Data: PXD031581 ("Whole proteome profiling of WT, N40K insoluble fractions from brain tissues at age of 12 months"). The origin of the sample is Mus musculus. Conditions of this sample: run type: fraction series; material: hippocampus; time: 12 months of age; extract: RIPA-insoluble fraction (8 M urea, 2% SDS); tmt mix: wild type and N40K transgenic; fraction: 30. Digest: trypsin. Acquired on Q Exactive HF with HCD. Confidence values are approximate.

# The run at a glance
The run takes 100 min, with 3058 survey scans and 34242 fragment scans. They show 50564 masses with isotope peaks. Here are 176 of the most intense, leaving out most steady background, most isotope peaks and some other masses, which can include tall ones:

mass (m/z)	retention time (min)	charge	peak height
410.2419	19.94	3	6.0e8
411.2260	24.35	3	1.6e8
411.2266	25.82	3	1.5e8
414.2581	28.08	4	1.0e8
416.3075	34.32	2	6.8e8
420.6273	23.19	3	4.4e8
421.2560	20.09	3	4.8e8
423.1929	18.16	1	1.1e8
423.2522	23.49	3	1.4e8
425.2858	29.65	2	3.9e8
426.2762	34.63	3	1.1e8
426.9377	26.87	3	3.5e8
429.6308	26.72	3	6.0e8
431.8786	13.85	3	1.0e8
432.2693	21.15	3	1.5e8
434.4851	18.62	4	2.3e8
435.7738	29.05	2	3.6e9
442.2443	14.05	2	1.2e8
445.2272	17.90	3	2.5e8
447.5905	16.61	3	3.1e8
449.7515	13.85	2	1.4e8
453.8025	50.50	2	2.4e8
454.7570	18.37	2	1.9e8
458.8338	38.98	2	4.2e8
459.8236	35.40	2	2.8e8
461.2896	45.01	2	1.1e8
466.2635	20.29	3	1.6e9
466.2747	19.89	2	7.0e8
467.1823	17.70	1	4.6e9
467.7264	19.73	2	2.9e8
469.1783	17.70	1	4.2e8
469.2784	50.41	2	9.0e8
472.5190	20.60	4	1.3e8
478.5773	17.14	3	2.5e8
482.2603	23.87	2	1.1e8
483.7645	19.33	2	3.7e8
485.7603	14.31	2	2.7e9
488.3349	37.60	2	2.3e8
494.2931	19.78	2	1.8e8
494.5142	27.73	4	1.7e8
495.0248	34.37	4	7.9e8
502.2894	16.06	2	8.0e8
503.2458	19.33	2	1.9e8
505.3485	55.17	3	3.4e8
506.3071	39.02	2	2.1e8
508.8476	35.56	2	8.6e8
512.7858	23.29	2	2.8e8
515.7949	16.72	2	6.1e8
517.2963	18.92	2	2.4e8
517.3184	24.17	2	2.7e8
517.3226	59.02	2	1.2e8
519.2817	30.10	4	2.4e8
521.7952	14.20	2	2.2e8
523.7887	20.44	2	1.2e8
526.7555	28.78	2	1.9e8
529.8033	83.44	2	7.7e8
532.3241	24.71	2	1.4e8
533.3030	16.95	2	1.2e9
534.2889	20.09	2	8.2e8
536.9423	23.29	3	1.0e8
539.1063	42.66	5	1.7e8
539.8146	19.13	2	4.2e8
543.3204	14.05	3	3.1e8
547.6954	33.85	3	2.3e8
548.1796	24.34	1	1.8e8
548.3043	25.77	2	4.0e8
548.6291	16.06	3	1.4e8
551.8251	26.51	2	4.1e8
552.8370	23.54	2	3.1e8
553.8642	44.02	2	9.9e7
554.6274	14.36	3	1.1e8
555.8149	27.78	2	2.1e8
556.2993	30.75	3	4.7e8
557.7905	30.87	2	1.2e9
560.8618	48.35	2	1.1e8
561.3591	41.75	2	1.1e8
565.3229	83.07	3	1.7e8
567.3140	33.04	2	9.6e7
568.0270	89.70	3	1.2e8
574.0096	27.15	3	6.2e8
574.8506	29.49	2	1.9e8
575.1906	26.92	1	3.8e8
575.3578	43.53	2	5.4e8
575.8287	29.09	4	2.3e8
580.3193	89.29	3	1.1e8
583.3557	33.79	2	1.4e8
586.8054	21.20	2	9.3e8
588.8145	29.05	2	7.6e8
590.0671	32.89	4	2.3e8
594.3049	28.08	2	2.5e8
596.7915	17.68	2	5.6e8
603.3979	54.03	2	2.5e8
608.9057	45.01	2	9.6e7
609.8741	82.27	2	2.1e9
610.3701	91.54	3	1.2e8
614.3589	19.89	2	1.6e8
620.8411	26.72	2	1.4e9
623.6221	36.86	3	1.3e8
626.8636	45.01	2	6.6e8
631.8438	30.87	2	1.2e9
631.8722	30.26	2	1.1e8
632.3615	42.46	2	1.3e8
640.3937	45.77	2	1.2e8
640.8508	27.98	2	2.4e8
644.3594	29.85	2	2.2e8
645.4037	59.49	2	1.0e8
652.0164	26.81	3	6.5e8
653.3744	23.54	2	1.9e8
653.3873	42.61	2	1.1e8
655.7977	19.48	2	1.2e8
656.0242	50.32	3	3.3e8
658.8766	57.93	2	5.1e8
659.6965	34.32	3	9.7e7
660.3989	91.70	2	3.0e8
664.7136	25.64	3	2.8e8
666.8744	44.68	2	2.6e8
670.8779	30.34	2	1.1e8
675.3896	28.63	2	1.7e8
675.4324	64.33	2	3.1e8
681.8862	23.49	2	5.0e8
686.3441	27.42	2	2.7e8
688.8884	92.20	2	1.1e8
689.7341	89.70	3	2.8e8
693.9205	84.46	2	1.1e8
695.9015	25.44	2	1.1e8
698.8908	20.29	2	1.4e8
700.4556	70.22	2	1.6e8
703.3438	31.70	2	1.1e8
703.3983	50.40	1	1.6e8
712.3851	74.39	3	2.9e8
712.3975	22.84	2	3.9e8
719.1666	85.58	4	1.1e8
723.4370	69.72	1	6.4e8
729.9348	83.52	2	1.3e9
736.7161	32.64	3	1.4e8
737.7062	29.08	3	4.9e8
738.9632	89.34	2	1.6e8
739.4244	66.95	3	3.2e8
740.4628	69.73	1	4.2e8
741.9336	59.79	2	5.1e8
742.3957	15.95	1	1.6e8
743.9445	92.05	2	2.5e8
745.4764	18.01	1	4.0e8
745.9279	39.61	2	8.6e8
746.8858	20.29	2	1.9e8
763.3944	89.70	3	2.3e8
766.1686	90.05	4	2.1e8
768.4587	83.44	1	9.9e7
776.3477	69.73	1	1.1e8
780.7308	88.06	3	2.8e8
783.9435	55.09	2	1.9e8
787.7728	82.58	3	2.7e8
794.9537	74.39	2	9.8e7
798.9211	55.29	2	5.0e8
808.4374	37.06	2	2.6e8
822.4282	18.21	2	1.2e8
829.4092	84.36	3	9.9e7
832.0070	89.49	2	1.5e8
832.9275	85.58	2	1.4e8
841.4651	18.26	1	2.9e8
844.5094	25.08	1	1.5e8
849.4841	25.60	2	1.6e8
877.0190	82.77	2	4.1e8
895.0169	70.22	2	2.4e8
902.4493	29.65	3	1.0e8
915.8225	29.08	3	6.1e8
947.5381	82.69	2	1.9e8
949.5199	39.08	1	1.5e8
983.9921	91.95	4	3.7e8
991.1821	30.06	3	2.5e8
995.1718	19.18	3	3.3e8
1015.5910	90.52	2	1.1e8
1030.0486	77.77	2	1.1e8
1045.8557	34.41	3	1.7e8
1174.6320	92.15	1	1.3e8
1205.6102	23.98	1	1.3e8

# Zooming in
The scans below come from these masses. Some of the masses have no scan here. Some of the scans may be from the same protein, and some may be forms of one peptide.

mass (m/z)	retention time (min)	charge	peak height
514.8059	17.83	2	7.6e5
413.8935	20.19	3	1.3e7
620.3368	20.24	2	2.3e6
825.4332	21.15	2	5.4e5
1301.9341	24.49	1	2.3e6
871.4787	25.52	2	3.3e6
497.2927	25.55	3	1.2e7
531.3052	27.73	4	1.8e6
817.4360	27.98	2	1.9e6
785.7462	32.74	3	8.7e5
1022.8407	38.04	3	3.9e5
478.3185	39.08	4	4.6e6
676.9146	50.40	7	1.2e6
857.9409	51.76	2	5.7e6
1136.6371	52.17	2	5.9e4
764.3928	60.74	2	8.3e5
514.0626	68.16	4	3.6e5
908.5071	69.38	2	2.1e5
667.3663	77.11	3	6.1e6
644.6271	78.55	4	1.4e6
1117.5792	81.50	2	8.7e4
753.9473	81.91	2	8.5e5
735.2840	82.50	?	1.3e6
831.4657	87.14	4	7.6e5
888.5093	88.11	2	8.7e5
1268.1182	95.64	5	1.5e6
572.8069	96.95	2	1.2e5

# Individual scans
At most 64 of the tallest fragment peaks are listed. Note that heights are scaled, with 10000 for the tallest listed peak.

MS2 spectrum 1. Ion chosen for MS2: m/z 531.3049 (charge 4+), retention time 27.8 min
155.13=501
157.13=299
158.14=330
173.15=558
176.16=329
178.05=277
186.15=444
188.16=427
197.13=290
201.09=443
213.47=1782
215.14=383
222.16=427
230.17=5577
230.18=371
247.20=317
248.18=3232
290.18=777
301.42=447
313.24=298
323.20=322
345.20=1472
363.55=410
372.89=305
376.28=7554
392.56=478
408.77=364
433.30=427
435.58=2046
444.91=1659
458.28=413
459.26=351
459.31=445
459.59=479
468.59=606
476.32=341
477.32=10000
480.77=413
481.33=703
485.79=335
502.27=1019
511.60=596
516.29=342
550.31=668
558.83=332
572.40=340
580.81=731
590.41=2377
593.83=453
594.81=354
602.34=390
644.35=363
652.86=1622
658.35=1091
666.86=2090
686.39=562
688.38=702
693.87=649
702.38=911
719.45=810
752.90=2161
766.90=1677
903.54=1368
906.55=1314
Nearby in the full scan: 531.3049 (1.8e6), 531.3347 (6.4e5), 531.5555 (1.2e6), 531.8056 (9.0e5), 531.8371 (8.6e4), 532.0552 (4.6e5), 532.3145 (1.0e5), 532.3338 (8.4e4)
Peptide candidates:
* [TMT6plex]-DK[TMT6plex]REESEAELTK[TMT6plex] | 0.99
Assigned peaks: internal-LT-H2O = 197.13, internal-EA = 201.09, internal-LT = 215.14, cleaved tag = 230.17, b1 = 345.20, b5+++ = 372.89, y1 = 376.28, b7+++ = 444.91, y2-H2O = 459.31, b8+++ = 468.59, y2 = 477.32, b4-NH3++ = 485.79, b9+++ = 511.60, b5-NH3++ = 550.31, b5++ = 558.83, y3-H2O = 572.40, y3 = 590.41, b6-NH3++ = 593.83, b6++ = 602.34, b7-NH3++ = 658.35, b7++ = 666.86, b8-NH3++ = 693.87, b8++ = 702.38, y4 = 719.45, b9++ = 766.90

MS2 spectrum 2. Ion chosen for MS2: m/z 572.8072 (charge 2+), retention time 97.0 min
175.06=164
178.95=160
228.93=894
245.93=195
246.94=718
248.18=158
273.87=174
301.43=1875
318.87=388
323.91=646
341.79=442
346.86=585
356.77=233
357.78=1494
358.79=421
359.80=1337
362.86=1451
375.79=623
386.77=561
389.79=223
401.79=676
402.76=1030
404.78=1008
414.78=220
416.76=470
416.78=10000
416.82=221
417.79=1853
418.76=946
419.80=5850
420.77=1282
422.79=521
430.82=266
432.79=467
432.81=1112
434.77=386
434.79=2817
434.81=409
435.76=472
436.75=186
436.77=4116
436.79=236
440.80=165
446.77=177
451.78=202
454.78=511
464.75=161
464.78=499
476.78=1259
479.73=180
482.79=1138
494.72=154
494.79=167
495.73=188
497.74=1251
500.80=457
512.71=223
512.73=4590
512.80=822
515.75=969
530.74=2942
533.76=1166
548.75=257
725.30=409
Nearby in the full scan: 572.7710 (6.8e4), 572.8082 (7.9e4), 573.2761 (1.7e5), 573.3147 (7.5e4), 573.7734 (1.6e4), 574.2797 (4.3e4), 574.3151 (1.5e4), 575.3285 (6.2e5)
Peptide candidates: unidentified

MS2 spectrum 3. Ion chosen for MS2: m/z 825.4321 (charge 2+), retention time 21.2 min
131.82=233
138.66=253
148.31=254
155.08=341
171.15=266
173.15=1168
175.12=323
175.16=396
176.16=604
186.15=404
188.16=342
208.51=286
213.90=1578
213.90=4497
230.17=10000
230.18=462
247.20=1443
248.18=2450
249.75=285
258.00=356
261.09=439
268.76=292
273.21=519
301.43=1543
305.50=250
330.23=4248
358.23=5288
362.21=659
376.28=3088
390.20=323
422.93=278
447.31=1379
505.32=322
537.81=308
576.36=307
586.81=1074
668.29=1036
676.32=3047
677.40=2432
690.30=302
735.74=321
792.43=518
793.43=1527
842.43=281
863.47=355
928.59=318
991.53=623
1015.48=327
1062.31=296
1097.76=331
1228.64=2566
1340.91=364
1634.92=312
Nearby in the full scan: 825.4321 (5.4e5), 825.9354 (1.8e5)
Peptide candidates:
* [TMT6plex]-QPGM[Oxidation]GAADTEAK[TMT6plex] | 0.99
Assigned peaks: cleaved tag = 230.17, a1 = 330.23, b1 = 358.23, y1 = 376.28, y2 = 447.31, y3 = 576.36, y4 = 677.40, y5 = 792.43, parent-CH4SO++ = 793.43, y6 = 863.47, y8 = 991.53, y11-CH4SO = 1228.64

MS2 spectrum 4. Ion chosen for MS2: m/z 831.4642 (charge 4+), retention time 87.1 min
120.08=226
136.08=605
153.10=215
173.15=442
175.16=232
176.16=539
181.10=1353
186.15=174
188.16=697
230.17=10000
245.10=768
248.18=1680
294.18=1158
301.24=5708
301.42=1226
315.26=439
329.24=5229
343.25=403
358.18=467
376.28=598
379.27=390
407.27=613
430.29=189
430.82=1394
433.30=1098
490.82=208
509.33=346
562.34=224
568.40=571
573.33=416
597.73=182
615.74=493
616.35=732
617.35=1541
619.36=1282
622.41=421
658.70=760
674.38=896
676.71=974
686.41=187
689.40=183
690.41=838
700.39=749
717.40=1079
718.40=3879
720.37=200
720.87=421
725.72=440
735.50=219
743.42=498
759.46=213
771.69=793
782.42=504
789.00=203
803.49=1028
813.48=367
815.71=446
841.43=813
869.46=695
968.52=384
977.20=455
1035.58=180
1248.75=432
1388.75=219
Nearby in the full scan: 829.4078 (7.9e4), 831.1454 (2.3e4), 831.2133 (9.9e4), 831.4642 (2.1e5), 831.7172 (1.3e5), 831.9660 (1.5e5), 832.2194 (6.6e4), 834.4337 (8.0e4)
Peptide candidates:
* [TMT6plex]-VPM[Oxidation]ILVGNK[TMT6plex]VDLEGEREVSYGEGK[TMT6plex] as its M+1 isotope | 0.65
* [TMT6plex]-VPM[Oxidation]ILVGN[Deamidated]K[TMT6plex]VDLEGEREVSYGEGK[TMT6plex] | 0.20
* [TMT6plex]-VP[Oxidation]MILVGNK[TMT6plex]VDLEGEREVSYGEGK[TMT6plex] as its M+1 isotope | 0.10
Assigned peaks for the leading candidate: immonium Y = 136.08, cleaved tag = 230.17, a1 = 301.24, b1 = 329.24, internal-PM[Oxidation]I = 358.18, y1 = 376.28, y2 = 433.30, b3-CH4SO = 509.33, y3 = 562.34, b3 = 573.33, y4 = 619.36, b4-CH4SO = 622.41, b4 = 686.41, y11++ = 720.37, y11++ isotope = 720.87, b5-CH4SO = 735.50, y5 = 782.42, y13++ = 841.43, y6 = 869.46, y7 = 968.52

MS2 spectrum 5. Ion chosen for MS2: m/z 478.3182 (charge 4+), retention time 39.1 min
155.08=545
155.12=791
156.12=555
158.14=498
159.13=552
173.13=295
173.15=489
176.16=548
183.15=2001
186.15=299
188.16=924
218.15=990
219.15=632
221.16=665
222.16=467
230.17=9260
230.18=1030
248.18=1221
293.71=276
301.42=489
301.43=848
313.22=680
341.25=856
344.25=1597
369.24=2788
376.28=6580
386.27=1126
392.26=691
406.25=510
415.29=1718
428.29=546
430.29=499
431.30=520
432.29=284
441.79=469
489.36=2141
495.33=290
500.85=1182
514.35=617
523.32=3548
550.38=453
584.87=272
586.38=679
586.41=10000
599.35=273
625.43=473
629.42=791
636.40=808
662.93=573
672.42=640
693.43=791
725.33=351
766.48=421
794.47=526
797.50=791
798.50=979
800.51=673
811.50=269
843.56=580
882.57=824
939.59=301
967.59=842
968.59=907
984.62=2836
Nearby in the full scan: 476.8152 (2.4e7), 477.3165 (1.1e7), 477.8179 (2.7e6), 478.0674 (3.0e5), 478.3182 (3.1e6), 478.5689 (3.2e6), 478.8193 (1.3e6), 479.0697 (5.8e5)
Peptide candidates:
* [TMT6plex]-RPGIGTVGK[TMT6plex]PIK[TMT6plex] | 0.99
Assigned peaks: cleaved tag = 230.17, y3++ = 293.71, y1 = 376.28, b1 = 386.27, b6++ = 406.25, y2 = 489.36, y5++ = 500.85, internal-VGK[TMT6plex] = 514.35, b3-NH3 = 523.32, y6++ = 550.38, y3 = 586.41, y8++ = 629.42, b4-NH3 = 636.40, b9++ = 662.93, b5-NH3 = 693.43, b6-NH3 = 794.47, b6 = 811.50, a8 = 939.59, b8 = 967.59, b8 isotope = 968.59

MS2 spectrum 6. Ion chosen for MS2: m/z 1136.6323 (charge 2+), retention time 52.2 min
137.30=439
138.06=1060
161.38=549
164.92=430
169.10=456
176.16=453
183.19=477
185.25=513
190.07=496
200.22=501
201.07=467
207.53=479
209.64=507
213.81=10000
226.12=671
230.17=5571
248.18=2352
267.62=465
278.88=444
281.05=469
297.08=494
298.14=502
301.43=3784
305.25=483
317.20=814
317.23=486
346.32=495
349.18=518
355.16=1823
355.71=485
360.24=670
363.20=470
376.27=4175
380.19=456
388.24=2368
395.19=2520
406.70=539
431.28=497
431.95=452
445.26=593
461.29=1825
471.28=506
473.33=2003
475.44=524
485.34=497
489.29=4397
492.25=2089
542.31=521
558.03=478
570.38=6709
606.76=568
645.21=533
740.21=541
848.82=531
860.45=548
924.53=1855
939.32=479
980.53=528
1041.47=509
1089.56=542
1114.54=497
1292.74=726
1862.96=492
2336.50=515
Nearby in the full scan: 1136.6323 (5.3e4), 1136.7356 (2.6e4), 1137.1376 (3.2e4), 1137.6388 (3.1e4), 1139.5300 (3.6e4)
Peptide candidates:
* [TMT6plex]-SATPPPAEPASLPQEPPK[TMT6plex] | 0.90
Assigned peaks: cleaved tag = 230.17, internal-PAE = 298.14, b1 = 317.20, internal-PQE = 355.16, a2 = 360.24, internal-PPPA = 363.20, y1 = 376.27, b2 = 388.24, internal-PPAE = 395.19, a3 = 461.29, b3-H2O = 471.28, y2 = 473.33, b3 = 489.29, internal-PPPAE = 492.25, y3 = 570.38, y6 = 924.53, b8 = 980.53, y10 = 1292.74

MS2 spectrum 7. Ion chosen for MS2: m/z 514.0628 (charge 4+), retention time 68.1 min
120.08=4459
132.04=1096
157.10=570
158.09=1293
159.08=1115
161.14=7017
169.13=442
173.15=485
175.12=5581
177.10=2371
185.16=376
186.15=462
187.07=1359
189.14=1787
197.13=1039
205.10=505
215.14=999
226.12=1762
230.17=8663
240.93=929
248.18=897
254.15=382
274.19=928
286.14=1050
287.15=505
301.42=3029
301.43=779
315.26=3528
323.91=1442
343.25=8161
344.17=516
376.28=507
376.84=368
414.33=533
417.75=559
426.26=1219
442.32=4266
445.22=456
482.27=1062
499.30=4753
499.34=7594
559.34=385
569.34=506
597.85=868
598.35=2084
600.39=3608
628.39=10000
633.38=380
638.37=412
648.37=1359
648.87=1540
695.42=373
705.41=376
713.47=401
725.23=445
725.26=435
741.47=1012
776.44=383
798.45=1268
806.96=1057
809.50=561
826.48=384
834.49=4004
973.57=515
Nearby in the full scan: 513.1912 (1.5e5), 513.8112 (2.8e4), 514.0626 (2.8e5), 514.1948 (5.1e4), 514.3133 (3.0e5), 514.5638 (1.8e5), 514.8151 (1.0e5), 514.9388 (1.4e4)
Peptide candidates:
* [TMT6plex]-IVGELTGFRPVRPQVR | 0.99
Assigned peaks: immonium F = 120.08, internal-VG = 157.10, y1-NH3 = 158.09, internal-TG = 159.08, internal-PV-CO = 169.13, y1 = 175.12, internal-GF-CO = 177.10, internal-GE = 187.07, internal-PV = 197.13, internal-GF = 205.10, internal-LT = 215.14, internal-PQ = 226.12, cleaved tag = 230.17, y2 = 274.19, internal-VGE = 286.14, a1 = 315.26, b1 = 343.25, a2 = 414.33, y7-NH3++ = 417.75, y7++ = 426.26, b2 = 442.32, y4-NH3 = 482.27, y4 = 499.30, b3 = 499.34, y9-NH3++ = 569.34, y10-NH3++ = 597.85, a4 = 600.39, b4 = 628.39, y5-NH3 = 638.37, y11-NH3++ = 648.37, y11-NH3++ isotope = 648.87, a5 = 713.47, b5 = 741.47, y7-NH3 = 834.49

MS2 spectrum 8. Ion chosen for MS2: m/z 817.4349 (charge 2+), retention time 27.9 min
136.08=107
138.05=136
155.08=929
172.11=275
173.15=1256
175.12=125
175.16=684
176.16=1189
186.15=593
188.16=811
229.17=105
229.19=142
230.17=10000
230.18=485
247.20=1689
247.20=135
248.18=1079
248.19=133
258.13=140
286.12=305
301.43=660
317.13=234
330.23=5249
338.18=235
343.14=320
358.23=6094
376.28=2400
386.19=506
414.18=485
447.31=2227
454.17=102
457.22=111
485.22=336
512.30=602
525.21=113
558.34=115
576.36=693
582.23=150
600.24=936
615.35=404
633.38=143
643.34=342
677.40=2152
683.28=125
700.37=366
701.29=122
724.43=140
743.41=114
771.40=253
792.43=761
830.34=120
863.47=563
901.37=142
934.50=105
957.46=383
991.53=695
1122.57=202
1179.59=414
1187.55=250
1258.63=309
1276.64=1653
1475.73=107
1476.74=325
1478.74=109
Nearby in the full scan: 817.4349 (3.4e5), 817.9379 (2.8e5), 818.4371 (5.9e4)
Compared with scan 3, this peptide measures about 15.99 Da lighter. Shared peaks include scan 3's b1, y1, y2, y3, y4, y5, y6 and y8.
Peptide candidates:
* [TMT6plex]-QPGMGAADTEAK[TMT6plex] | 0.99
Assigned peaks: internal-PG = 155.08, cleaved tag = 230.17, internal-PGM = 286.12, internal-GMGA = 317.13, a1 = 330.23, internal-PGMG = 343.14, b1 = 358.23, y1 = 376.28, internal-PGMGA = 414.18, y2 = 447.31, internal-PGMGAA = 485.22, b3 = 512.30, y3-H2O = 558.34, y3 = 576.36, a4 = 615.35, b4 = 643.34, y4 = 677.40, b5 = 700.37, a6 = 743.41, b6 = 771.40, y5 = 792.43, y6 = 863.47, y7 = 934.50, b8 = 957.46, y8 = 991.53, y9 = 1122.57, y10 = 1179.59, b10 = 1187.55, y11-H2O = 1258.63, y11 = 1276.64

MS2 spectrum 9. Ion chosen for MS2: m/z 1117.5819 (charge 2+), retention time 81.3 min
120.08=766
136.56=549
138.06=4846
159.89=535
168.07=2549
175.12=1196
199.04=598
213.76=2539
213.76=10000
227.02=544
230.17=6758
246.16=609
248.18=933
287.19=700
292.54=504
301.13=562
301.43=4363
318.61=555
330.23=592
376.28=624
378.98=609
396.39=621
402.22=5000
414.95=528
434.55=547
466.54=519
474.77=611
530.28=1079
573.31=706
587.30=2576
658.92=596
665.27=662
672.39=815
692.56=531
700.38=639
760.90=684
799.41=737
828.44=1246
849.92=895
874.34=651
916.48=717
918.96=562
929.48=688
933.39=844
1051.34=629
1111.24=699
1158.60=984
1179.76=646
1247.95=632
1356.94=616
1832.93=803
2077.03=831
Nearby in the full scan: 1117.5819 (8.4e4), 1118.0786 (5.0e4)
Peptide candidates:
* [TMT6plex]-GDQGLQSIEFQVEQAQAR as its M+1 isotope | 0.99
Assigned peaks: immonium F = 120.08, y1 = 175.12, cleaved tag = 230.17, y2 = 246.16, b1 = 287.19, b2 = 402.22, b3 = 530.28, y5 = 573.31, b4 = 587.30, a5 = 672.39, b5 = 700.38, b6 = 828.44, y16++ = 916.48, y8 = 929.48

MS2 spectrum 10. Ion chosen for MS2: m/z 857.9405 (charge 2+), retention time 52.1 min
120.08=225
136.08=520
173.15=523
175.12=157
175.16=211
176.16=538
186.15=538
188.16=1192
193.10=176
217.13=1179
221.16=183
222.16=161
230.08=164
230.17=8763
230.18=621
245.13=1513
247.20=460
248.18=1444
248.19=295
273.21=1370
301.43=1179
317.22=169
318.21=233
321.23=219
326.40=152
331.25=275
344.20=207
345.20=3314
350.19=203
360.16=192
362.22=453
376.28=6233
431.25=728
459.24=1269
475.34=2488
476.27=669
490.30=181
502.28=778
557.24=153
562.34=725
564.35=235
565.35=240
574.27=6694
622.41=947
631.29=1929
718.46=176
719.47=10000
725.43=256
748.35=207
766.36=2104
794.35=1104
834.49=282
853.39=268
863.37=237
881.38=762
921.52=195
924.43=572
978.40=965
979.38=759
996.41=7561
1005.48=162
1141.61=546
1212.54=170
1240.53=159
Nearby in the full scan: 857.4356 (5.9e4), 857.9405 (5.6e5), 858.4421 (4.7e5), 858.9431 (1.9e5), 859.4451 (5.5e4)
Peptide candidates:
* [TMT6plex]-DNN[Deamidated]GYSDPFVK[TMT6plex] | 0.99
Assigned peaks: immonium F = 120.08, immonium Y = 136.08, internal-PF-CO = 217.13, internal-NN[Deamidated] = 230.08, cleaved tag = 230.17, internal-PF = 245.13, internal-PFV = 344.20, b1 = 345.20, internal-DPF = 360.16, y1 = 376.28, a2 = 431.25, b2 = 459.24, y2 = 475.34, b3-NH3 = 557.24, b3 = 574.27, y3 = 622.41, b4 = 631.29, y4 = 719.47, a5 = 766.36, b5 = 794.35, y5 = 834.49, a6 = 853.39, b6-H2O = 863.37, b6 = 881.38, y6 = 921.52, b7-H2O = 978.40, b7-NH3 = 979.38, b7 = 996.41, y8 = 1141.61, a9 = 1212.54, b9 = 1240.53

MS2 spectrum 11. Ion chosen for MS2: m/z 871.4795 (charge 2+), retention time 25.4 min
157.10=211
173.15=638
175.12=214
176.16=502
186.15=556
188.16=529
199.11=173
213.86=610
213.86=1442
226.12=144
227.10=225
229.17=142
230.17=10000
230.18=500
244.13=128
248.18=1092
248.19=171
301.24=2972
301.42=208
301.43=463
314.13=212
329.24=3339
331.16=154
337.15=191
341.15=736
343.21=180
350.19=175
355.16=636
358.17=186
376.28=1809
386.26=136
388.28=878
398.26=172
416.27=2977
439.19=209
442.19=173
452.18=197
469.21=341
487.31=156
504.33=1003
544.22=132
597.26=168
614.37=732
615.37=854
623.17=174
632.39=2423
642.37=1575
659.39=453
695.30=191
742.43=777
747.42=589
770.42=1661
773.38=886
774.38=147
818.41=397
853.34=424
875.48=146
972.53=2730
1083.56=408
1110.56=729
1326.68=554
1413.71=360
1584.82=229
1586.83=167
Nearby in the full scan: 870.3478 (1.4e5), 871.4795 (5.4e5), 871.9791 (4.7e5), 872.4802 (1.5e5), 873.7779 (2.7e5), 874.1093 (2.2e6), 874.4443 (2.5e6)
Peptide candidates:
* [TMT6plex]-VSPEQPQDQQK[TMT6plex] | 0.99
Assigned peaks: internal-PE-CO = 199.11, internal-QP = 226.12, internal-PE = 227.10, cleaved tag = 230.17, a1 = 301.24, internal-SPE = 314.13, b1 = 329.24, internal-PEQ-H2O = 337.15, internal-PQD = 341.15, internal-PEQ = 355.16, y1 = 376.28, a2 = 388.28, b2-H2O = 398.26, b2 = 416.27, internal-SPEQ = 442.19, internal-QPQD = 469.21, y2-NH3 = 487.31, y2 = 504.33, internal-PQDQQ = 597.26, a4 = 614.37, y3-NH3 = 615.37, y3 = 632.39, b4 = 642.37, internal-PEQPQD = 695.30, a5 = 742.43, y4 = 747.42, b5 = 770.42, y5 = 875.48, y6 = 972.53, y7-NH3 = 1083.56, b8 = 1110.56, y9 = 1326.68, y10 = 1413.71

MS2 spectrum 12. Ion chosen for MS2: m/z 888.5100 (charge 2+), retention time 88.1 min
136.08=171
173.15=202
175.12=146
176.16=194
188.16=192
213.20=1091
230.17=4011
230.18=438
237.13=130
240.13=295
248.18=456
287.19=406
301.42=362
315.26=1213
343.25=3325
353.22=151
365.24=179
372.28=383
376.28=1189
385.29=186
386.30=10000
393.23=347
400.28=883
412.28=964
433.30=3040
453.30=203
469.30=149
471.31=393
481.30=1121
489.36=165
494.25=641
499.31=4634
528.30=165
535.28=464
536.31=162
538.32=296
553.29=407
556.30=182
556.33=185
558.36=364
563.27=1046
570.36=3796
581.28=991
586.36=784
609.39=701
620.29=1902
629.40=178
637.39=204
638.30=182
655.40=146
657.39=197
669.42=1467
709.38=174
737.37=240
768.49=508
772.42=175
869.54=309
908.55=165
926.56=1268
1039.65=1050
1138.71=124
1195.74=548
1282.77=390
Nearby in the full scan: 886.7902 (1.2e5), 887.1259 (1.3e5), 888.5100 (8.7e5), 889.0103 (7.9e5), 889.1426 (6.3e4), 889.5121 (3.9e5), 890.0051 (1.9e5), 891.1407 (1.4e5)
Peptide candidates:
* [TMT6plex]-LC[Trioxidation]SGVLGTVVHGK[TMT6plex] | 0.90
Assigned peaks: cleaved tag = 230.17, internal-VH = 237.13, a1 = 315.26, b1 = 343.25, y1 = 376.28, y2 = 433.30, b2 = 494.25, a3 = 553.29, b3-H2O = 563.27, y3 = 570.36, b3 = 581.28, b4-H2O = 620.29, b4 = 638.30, y4 = 669.42, a5 = 709.38, b5 = 737.37, y5 = 768.49, y6 = 869.54, y7-H2O = 908.55, y7 = 926.56, y8 = 1039.65, y9 = 1138.71, y10 = 1195.74, y11 = 1282.77

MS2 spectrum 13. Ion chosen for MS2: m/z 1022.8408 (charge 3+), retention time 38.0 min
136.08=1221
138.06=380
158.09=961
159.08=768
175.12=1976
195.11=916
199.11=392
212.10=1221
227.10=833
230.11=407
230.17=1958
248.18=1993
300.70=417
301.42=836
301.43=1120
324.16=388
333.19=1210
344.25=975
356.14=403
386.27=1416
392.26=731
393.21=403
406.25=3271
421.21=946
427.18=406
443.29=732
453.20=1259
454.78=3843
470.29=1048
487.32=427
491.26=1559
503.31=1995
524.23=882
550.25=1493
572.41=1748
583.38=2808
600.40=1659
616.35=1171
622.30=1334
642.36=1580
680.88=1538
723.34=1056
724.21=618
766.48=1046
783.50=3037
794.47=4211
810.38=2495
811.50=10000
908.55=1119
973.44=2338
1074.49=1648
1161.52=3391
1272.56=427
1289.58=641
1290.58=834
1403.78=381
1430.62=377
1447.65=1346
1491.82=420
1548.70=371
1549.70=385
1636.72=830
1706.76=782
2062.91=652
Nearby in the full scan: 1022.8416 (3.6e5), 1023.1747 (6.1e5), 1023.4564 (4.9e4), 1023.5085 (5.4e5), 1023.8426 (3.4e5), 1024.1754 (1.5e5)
Peptide candidates:
* [TMT6plex]-RTLPNPPPEEASTGTQSTYSTMGTASR | 0.99
Assigned peaks: immonium Y = 136.08, y1-NH3 = 158.09, internal-AS = 159.08, y1 = 175.12, internal-PP = 195.11, internal-PE-CO = 199.11, internal-PN = 212.10, internal-PE = 227.10, internal-TQ = 230.11, cleaved tag = 230.17, b3++ = 300.70, internal-PPE = 324.16, y3 = 333.19, internal-PEE = 356.14, b1 = 386.27, b5++ = 406.25, internal-PPPE = 421.21, internal-PEEA = 427.18, internal-PPEE = 453.20, b6++ = 454.78, b2-NH3 = 470.29, b2 = 487.32, y5 = 491.26, b7++ = 503.31, internal-PPEEA = 524.23, internal-PPPEE = 550.25, a3 = 572.41, b3-NH3 = 583.38, b3 = 600.40, b9++ = 616.35, y6 = 622.30, b10++ = 680.88, y7 = 723.34, a5 = 783.50, b5-NH3 = 794.47, y8 = 810.38, b5 = 811.50, b6 = 908.55, y9 = 973.44, y10 = 1074.49, y11 = 1161.52, y12-NH3 = 1272.56, y12 = 1289.58, y12 isotope = 1290.58, y14-NH3 = 1430.62, y14 = 1447.65, y15 = 1548.70, y15 isotope = 1549.70, y17 = 1706.76

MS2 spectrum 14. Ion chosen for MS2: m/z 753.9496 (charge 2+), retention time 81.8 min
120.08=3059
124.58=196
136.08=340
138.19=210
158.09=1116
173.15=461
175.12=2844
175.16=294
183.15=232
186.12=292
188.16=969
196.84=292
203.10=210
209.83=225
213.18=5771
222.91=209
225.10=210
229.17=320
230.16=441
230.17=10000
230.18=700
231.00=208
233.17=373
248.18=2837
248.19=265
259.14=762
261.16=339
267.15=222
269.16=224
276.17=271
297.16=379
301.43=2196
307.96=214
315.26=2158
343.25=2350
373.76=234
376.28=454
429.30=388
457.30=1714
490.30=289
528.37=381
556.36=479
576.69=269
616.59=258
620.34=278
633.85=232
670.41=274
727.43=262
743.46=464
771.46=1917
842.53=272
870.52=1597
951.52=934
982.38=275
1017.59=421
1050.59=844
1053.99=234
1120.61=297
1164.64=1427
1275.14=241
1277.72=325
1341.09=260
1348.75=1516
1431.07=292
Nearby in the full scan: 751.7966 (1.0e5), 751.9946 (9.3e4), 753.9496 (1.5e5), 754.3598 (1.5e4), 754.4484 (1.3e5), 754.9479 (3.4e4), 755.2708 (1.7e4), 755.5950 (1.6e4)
Peptide candidates:
* [TMT6plex]-LNVGGTVFLTTR | 0.99
Assigned peaks: immonium F = 120.08, y1-NH3 = 158.09, y1 = 175.12, internal-TT = 203.10, cleaved tag = 230.17, internal-FL-CO = 233.17, y2-NH3 = 259.14, internal-FL = 261.16, y2 = 276.17, a1 = 315.26, b1 = 343.25, a2 = 429.30, b2 = 457.30, y4 = 490.30, a3 = 528.37, b3 = 556.36, y5-NH3 = 620.34, b5 = 670.41, a6 = 743.46, b6 = 771.46, a7 = 842.53, b7 = 870.52, y9 = 951.52, b8 = 1017.59, y10 = 1050.59, y11 = 1164.64

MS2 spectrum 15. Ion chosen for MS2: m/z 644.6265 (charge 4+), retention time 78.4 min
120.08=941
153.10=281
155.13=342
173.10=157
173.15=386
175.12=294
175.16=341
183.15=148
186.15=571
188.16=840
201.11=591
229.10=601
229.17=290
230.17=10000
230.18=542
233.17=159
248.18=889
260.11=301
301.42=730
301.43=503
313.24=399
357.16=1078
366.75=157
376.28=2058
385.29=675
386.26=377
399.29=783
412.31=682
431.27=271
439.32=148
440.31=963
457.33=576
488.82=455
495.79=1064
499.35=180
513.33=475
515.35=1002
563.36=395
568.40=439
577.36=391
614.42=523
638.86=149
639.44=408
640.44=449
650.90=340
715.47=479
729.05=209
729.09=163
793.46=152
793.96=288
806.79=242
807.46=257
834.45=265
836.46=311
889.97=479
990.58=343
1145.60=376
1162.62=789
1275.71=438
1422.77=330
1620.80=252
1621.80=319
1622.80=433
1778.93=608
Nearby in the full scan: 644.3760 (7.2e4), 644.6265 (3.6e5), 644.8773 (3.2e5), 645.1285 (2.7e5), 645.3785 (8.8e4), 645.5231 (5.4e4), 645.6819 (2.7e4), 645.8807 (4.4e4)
Peptide candidates:
* [TMT6plex]-PIK[TMT6plex]PMQFLGDEETVRK[TMT6plex] | 0.99
Assigned peaks: immonium F = 120.08, cleaved tag = 230.17, internal-PMQ = 357.16, y4++ = 366.75, y1 = 376.28, b3++ = 399.29, a2 = 412.31, y5++ = 431.27, b2 = 440.31, y6++ = 495.79, b5++ = 513.33, y2-NH3 = 515.35, internal-IK[TMT6plex]P = 568.40, b6++ = 577.36, y3-NH3 = 614.42, b7++ = 650.90, y4-NH3 = 715.47, b10++ = 793.46, b10++ isotope = 793.96, y13++ = 889.97, y6 = 990.58, y8-NH3 = 1145.60, y8 = 1162.62, y9 = 1275.71, y10 = 1422.77, y13 = 1778.93

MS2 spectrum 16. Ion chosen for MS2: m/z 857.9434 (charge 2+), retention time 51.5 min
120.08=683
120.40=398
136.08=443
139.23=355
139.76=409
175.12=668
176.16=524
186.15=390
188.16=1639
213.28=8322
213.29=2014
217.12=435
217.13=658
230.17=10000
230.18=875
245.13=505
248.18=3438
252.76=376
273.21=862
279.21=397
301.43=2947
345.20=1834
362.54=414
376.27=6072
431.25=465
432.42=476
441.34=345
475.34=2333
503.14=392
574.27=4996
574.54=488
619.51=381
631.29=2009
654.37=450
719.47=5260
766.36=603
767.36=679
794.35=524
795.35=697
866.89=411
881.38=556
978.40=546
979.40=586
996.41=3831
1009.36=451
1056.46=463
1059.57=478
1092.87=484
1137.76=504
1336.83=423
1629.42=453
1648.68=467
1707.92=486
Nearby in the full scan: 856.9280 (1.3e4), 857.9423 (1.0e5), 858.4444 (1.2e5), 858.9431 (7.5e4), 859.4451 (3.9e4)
The same precursor as scan 10. The peaks in common include that scan's b3, b4, b5, b6, b7, y1, y2 and y4.
Peptide candidates:
* [TMT6plex]-DNN[Deamidated]GYSDPFVK[TMT6plex] | 0.90
* [TMT6plex]-DN[Deamidated]NGYSDPFVK[TMT6plex] | 0.05
The site of the modification is ambiguous.
Assigned peaks for the leading candidate: immonium F = 120.08, immonium Y = 136.08, internal-PF-CO = 217.13, cleaved tag = 230.17, internal-PF = 245.13, b1 = 345.20, y1 = 376.27, a2 = 431.25, y2 = 475.34, b3 = 574.27, b4 = 631.29, y4 = 719.47, a5 = 766.36, b5 = 794.35, b6 = 881.38, b7-H2O = 978.40, b7-H2O isotope = 979.40, b7 = 996.41

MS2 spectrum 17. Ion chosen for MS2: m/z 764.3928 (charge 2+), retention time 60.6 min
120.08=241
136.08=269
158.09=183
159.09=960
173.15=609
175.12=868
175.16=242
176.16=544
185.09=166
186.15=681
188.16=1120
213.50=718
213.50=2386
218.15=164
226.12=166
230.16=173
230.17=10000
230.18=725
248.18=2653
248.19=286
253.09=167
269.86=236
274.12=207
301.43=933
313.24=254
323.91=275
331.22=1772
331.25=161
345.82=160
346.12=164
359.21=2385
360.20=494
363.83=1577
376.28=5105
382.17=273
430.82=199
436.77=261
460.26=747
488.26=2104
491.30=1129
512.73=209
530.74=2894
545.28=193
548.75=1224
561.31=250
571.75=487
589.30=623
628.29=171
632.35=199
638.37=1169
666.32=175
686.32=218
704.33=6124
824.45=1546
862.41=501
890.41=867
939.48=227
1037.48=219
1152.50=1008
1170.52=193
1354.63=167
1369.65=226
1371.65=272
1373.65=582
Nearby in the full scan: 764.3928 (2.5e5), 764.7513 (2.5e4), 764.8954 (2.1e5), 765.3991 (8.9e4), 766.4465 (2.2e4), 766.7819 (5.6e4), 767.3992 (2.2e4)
Peptide candidates:
* [TMT6plex]-EETDWFDK[TMT6plex] | 0.99
Assigned peaks: immonium F = 120.08, immonium W = 159.09, cleaved tag = 230.17, a1 = 331.22, internal-ETD = 346.12, b1 = 359.21, y1 = 376.28, a2 = 460.26, b2 = 488.26, y2 = 491.30, a3 = 561.31, b3 = 589.30, y3 = 638.37, b4-H2O = 686.32, b4 = 704.33, y4 = 824.45, a5 = 862.41, b5 = 890.41, y5 = 939.48, b6 = 1037.48, b7 = 1152.50

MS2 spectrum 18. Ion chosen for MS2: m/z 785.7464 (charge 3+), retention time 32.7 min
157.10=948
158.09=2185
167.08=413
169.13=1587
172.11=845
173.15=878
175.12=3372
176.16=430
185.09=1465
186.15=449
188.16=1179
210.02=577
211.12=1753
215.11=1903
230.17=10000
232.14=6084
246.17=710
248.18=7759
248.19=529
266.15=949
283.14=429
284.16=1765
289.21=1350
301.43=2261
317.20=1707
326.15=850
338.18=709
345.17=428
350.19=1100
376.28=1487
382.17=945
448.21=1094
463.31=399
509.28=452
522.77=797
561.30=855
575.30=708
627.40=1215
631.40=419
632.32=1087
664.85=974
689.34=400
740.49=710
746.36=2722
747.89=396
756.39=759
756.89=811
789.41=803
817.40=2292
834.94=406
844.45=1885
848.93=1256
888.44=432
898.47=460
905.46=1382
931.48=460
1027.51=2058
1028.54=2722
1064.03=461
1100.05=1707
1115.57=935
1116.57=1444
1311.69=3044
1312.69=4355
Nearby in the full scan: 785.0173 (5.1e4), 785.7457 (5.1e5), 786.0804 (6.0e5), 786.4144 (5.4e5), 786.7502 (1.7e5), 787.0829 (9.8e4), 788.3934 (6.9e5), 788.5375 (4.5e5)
Peptide candidates:
* [TMT6plex]-SGGGSGGGAARPVSPSPSVLSEGR | 0.99
Assigned peaks: internal-SP-CO = 157.10, y1-NH3 = 158.09, internal-SP-H2O = 167.08, y1 = 175.12, internal-SP = 185.09, y2-NH3 = 215.11, cleaved tag = 230.17, y2 = 232.14, internal-PVS-H2O = 266.15, internal-PVS = 284.16, a1 = 289.21, b1 = 317.20, y4 = 448.21, b11++ = 522.77, y5 = 561.30, b5 = 575.30, b6 = 632.32, b7 = 689.34, b8 = 746.36, b16++ = 756.39, b16++ isotope = 756.89, a9 = 789.41, b9 = 817.40, y8 = 844.45, b10 = 888.44, y9 = 931.48, b11-NH3 = 1027.51, y10 = 1028.54, y11 = 1115.57, y13 = 1311.69, y13 isotope = 1312.69

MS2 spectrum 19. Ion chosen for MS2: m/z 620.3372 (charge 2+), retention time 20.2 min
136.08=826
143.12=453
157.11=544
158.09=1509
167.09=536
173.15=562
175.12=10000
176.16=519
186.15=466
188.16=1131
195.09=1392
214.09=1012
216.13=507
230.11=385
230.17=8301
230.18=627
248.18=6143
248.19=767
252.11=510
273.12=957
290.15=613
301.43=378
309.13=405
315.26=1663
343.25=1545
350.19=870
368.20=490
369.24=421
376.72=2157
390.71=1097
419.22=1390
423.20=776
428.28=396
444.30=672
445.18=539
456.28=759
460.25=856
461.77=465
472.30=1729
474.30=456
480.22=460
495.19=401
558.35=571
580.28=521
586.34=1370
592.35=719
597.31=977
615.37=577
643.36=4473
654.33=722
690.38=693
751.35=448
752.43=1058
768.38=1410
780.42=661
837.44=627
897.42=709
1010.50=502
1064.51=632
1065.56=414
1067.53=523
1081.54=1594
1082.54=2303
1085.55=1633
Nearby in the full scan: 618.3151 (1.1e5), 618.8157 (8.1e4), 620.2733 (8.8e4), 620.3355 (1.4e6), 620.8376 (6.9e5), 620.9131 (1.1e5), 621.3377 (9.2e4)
Peptide candidates:
* [TMT6plex]-LENGHGLDR | 0.99
Assigned peaks: y1-H2O = 157.11, y1-NH3 = 158.09, internal-GH-CO = 167.09, y1 = 175.12, internal-GH = 195.09, cleaved tag = 230.17, internal-GHG = 252.11, y2-NH3 = 273.12, y2 = 290.15, internal-NGH = 309.13, a1 = 315.26, b1 = 343.25, b5++ = 390.71, b6++ = 419.22, internal-HGLD = 423.20, a2 = 444.30, y4 = 460.25, b2 = 472.30, a3 = 558.35, y5-NH3 = 580.28, b3 = 586.34, y5 = 597.31, a4 = 615.37, b4 = 643.36, y6 = 654.33, y7-NH3 = 751.35, a5 = 752.43, y7 = 768.38, b5 = 780.42, b6 = 837.44, y8 = 897.42, b8 = 1065.56

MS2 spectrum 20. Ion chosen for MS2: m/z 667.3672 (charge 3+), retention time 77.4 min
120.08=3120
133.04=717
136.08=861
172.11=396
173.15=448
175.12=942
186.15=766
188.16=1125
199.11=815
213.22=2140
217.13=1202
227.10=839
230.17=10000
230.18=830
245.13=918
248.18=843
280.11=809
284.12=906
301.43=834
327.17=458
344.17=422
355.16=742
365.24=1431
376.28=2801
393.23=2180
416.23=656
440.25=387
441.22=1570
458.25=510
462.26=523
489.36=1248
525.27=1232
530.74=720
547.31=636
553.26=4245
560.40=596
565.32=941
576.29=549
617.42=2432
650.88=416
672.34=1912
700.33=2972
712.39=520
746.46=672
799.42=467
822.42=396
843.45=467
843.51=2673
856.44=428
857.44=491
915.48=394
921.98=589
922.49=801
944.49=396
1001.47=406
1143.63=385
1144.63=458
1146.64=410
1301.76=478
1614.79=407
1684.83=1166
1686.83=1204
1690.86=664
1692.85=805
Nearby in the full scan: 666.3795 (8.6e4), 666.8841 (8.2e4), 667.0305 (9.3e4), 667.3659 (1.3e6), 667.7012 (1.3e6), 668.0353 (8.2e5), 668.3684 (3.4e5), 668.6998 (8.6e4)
Peptide candidates:
* [TMT6plex]-YC[Carbamidomethyl]FPFGRPEGALK[TMT6plex] | 0.99
Assigned peaks: immonium F = 120.08, immonium C(cam) = 133.04, immonium Y = 136.08, internal-PE-CO = 199.11, internal-FP-CO = 217.13, internal-PE = 227.10, cleaved tag = 230.17, internal-FP = 245.13, internal-PEG = 284.12, internal-PEGA = 355.16, a1 = 365.24, y1 = 376.28, b1 = 393.23, internal-PFGR = 458.25, y2 = 489.36, a2 = 525.27, b2 = 553.26, y3 = 560.40, y4 = 617.42, y10++ = 650.88, a3 = 672.34, b3 = 700.33, y5 = 746.46, y6 = 843.51, b6 = 1001.47

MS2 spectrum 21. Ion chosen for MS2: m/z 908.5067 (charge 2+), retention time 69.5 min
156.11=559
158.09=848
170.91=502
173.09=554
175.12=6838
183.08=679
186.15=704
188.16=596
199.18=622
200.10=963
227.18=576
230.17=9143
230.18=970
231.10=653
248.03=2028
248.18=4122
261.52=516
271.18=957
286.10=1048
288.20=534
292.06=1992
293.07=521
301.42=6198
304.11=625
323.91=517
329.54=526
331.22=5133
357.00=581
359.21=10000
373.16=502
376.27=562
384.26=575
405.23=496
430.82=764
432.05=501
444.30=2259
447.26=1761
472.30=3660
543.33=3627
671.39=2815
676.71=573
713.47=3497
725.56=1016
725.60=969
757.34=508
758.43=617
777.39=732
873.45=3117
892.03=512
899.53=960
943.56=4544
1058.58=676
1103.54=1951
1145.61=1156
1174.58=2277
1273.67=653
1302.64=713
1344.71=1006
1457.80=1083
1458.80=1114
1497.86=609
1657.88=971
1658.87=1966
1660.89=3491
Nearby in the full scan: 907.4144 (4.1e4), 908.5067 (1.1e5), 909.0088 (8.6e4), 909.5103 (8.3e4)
Peptide candidates:
* [TMT6plex]-ELAQSDTEAQILLR | 0.99
Assigned peaks: y1-NH3 = 158.09, y1 = 175.12, internal-IL-CO = 199.18, internal-AQ = 200.10, internal-IL = 227.18, cleaved tag = 230.17, internal-TE = 231.10, y2-NH3 = 271.18, internal-SDT-H2O = 286.10, y2 = 288.20, internal-SDT = 304.11, a1 = 331.22, b1 = 359.21, y3-NH3 = 384.26, a2 = 444.30, b2 = 472.30, b3 = 543.33, b4 = 671.39, y6 = 713.47, b5 = 758.43, b6 = 873.45, y8 = 943.56, y9 = 1058.58, b8 = 1103.54, y10 = 1145.61, b9 = 1174.58, y11 = 1273.67, b10 = 1302.64, y12 = 1344.71, y13 = 1457.80, y13 isotope = 1458.80

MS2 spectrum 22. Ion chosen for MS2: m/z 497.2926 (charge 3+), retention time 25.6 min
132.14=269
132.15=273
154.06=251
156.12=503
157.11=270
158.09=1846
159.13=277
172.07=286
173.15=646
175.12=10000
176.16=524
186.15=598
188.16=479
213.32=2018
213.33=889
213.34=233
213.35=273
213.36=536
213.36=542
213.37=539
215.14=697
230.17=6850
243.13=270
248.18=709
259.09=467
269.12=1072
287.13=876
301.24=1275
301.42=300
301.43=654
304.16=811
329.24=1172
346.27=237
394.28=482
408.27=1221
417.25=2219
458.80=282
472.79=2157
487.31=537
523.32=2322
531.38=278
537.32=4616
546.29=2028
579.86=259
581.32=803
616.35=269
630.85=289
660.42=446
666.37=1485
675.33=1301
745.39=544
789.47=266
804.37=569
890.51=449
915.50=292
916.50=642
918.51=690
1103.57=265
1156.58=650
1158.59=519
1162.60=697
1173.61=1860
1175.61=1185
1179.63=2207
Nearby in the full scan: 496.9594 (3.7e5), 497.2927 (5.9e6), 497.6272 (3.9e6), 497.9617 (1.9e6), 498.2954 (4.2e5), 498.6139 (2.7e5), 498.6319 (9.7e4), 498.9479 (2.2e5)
Peptide candidates:
* [TMT6plex]-VK[TMT6plex]EEEIER | 0.99
Assigned peaks: y1-H2O = 157.11, y1-NH3 = 158.09, y1 = 175.12, internal-EI-CO = 215.14, cleaved tag = 230.17, internal-EI = 243.13, internal-EE = 259.09, y2-NH3 = 287.13, a1 = 301.24, y2 = 304.16, b1 = 329.24, b3++ = 408.27, y3 = 417.25, b4++ = 472.79, internal-K[TMT6plex]E = 487.31, b5++ = 537.32, y4 = 546.29, y7++ = 581.32, internal-K[TMT6plex]EE = 616.35, y5 = 675.33, internal-K[TMT6plex]EEE = 745.39, y6 = 804.37

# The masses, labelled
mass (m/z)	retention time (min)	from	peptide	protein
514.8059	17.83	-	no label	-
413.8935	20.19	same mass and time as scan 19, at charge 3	[TMT6plex]-LENGHGLDR	Pclo
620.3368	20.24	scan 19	[TMT6plex]-LENGHGLDR	Pclo
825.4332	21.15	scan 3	[TMT6plex]-QPGM[Oxidation]GAADTEAK[TMT6plex]	Pclo
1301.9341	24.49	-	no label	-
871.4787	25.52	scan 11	[TMT6plex]-VSPEQPQDQQK[TMT6plex]	Pclo
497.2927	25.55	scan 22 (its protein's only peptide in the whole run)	[TMT6plex]-VK[TMT6plex]EEEIER	Homer1 (rests on one peptide)
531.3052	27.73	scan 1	[TMT6plex]-DK[TMT6plex]REESEAELTK[TMT6plex]	Pclo
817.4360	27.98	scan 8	[TMT6plex]-QPGMGAADTEAK[TMT6plex]	Pclo
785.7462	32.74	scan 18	[TMT6plex]-SGGGSGGGAARPVSPSPSVLSEGR	Cadps2
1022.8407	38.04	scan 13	[TMT6plex]-RTLPNPPPEEASTGTQSTYSTMGTASR	Pclo
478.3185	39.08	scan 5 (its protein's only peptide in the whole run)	[TMT6plex]-RPGIGTVGK[TMT6plex]PIK[TMT6plex]	Ago1 (rests on one peptide)
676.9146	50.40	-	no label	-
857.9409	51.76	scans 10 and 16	[TMT6plex]-DNN[Deamidated]GYSDPFVK[TMT6plex]	Pclo
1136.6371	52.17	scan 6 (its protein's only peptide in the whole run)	[TMT6plex]-SATPPPAEPASLPQEPPK[TMT6plex]	G3bp2 (rests on one peptide)
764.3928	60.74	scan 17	[TMT6plex]-EETDWFDK[TMT6plex]	Pclo (or a close relative)
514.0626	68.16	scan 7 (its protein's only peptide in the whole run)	[TMT6plex]-IVGELTGFRPVRPQVR	Dao (rests on one peptide)
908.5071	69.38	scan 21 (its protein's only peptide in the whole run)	[TMT6plex]-ELAQSDTEAQILLR	Odad1 (rests on one peptide)
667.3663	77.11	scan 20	[TMT6plex]-YC[Carbamidomethyl]FPFGRPEGALK[TMT6plex]	Cadps2 (or a close relative)
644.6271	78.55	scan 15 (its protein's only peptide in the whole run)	[TMT6plex]-PIK[TMT6plex]PMQFLGDEETVRK[TMT6plex]	Pgam1 (rests on one peptide)
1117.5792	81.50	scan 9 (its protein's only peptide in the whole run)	[TMT6plex]-GDQGLQSIEFQVEQAQAR as its M+1 isotope	Cep162 (rests on one peptide)
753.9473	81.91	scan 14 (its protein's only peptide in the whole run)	[TMT6plex]-LNVGGTVFLTTR	Kctd17 (rests on one peptide)
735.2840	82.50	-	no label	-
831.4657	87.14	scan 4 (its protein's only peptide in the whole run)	[TMT6plex]-VPM[Oxidation]ILVGNK[TMT6plex]VDLEGEREVSYGEGK[TMT6plex] as its M+1 isotope (modification uncertain)	Rap2b (rests on one peptide)
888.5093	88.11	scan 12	[TMT6plex]-LC[Trioxidation]SGVLGTVVHGK[TMT6plex]	Mtch2
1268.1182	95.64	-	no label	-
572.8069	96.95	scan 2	no label	-

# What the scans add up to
- Scans 1, 3, 8, 10, 11, 13, 16, 17 and 19: 7 peptides of Protein piccolo (Pclo, Q9QYX7). These scans cover residues 1377-1387, 2255-2266, 3650-3676, 4368-4375, 4381-4389, 4651-4661 and 4919-4930 of its 5068 residues. 1 of the peptides could also come from a close relative.
- Scans 18 and 20: 2 peptides of Calcium-dependent secretion activator 2 (Cadps2, Q8BYR5). These scans cover residues 48-71 and 765-777 of its 1297 residues. 1 of the peptides could also come from a close relative.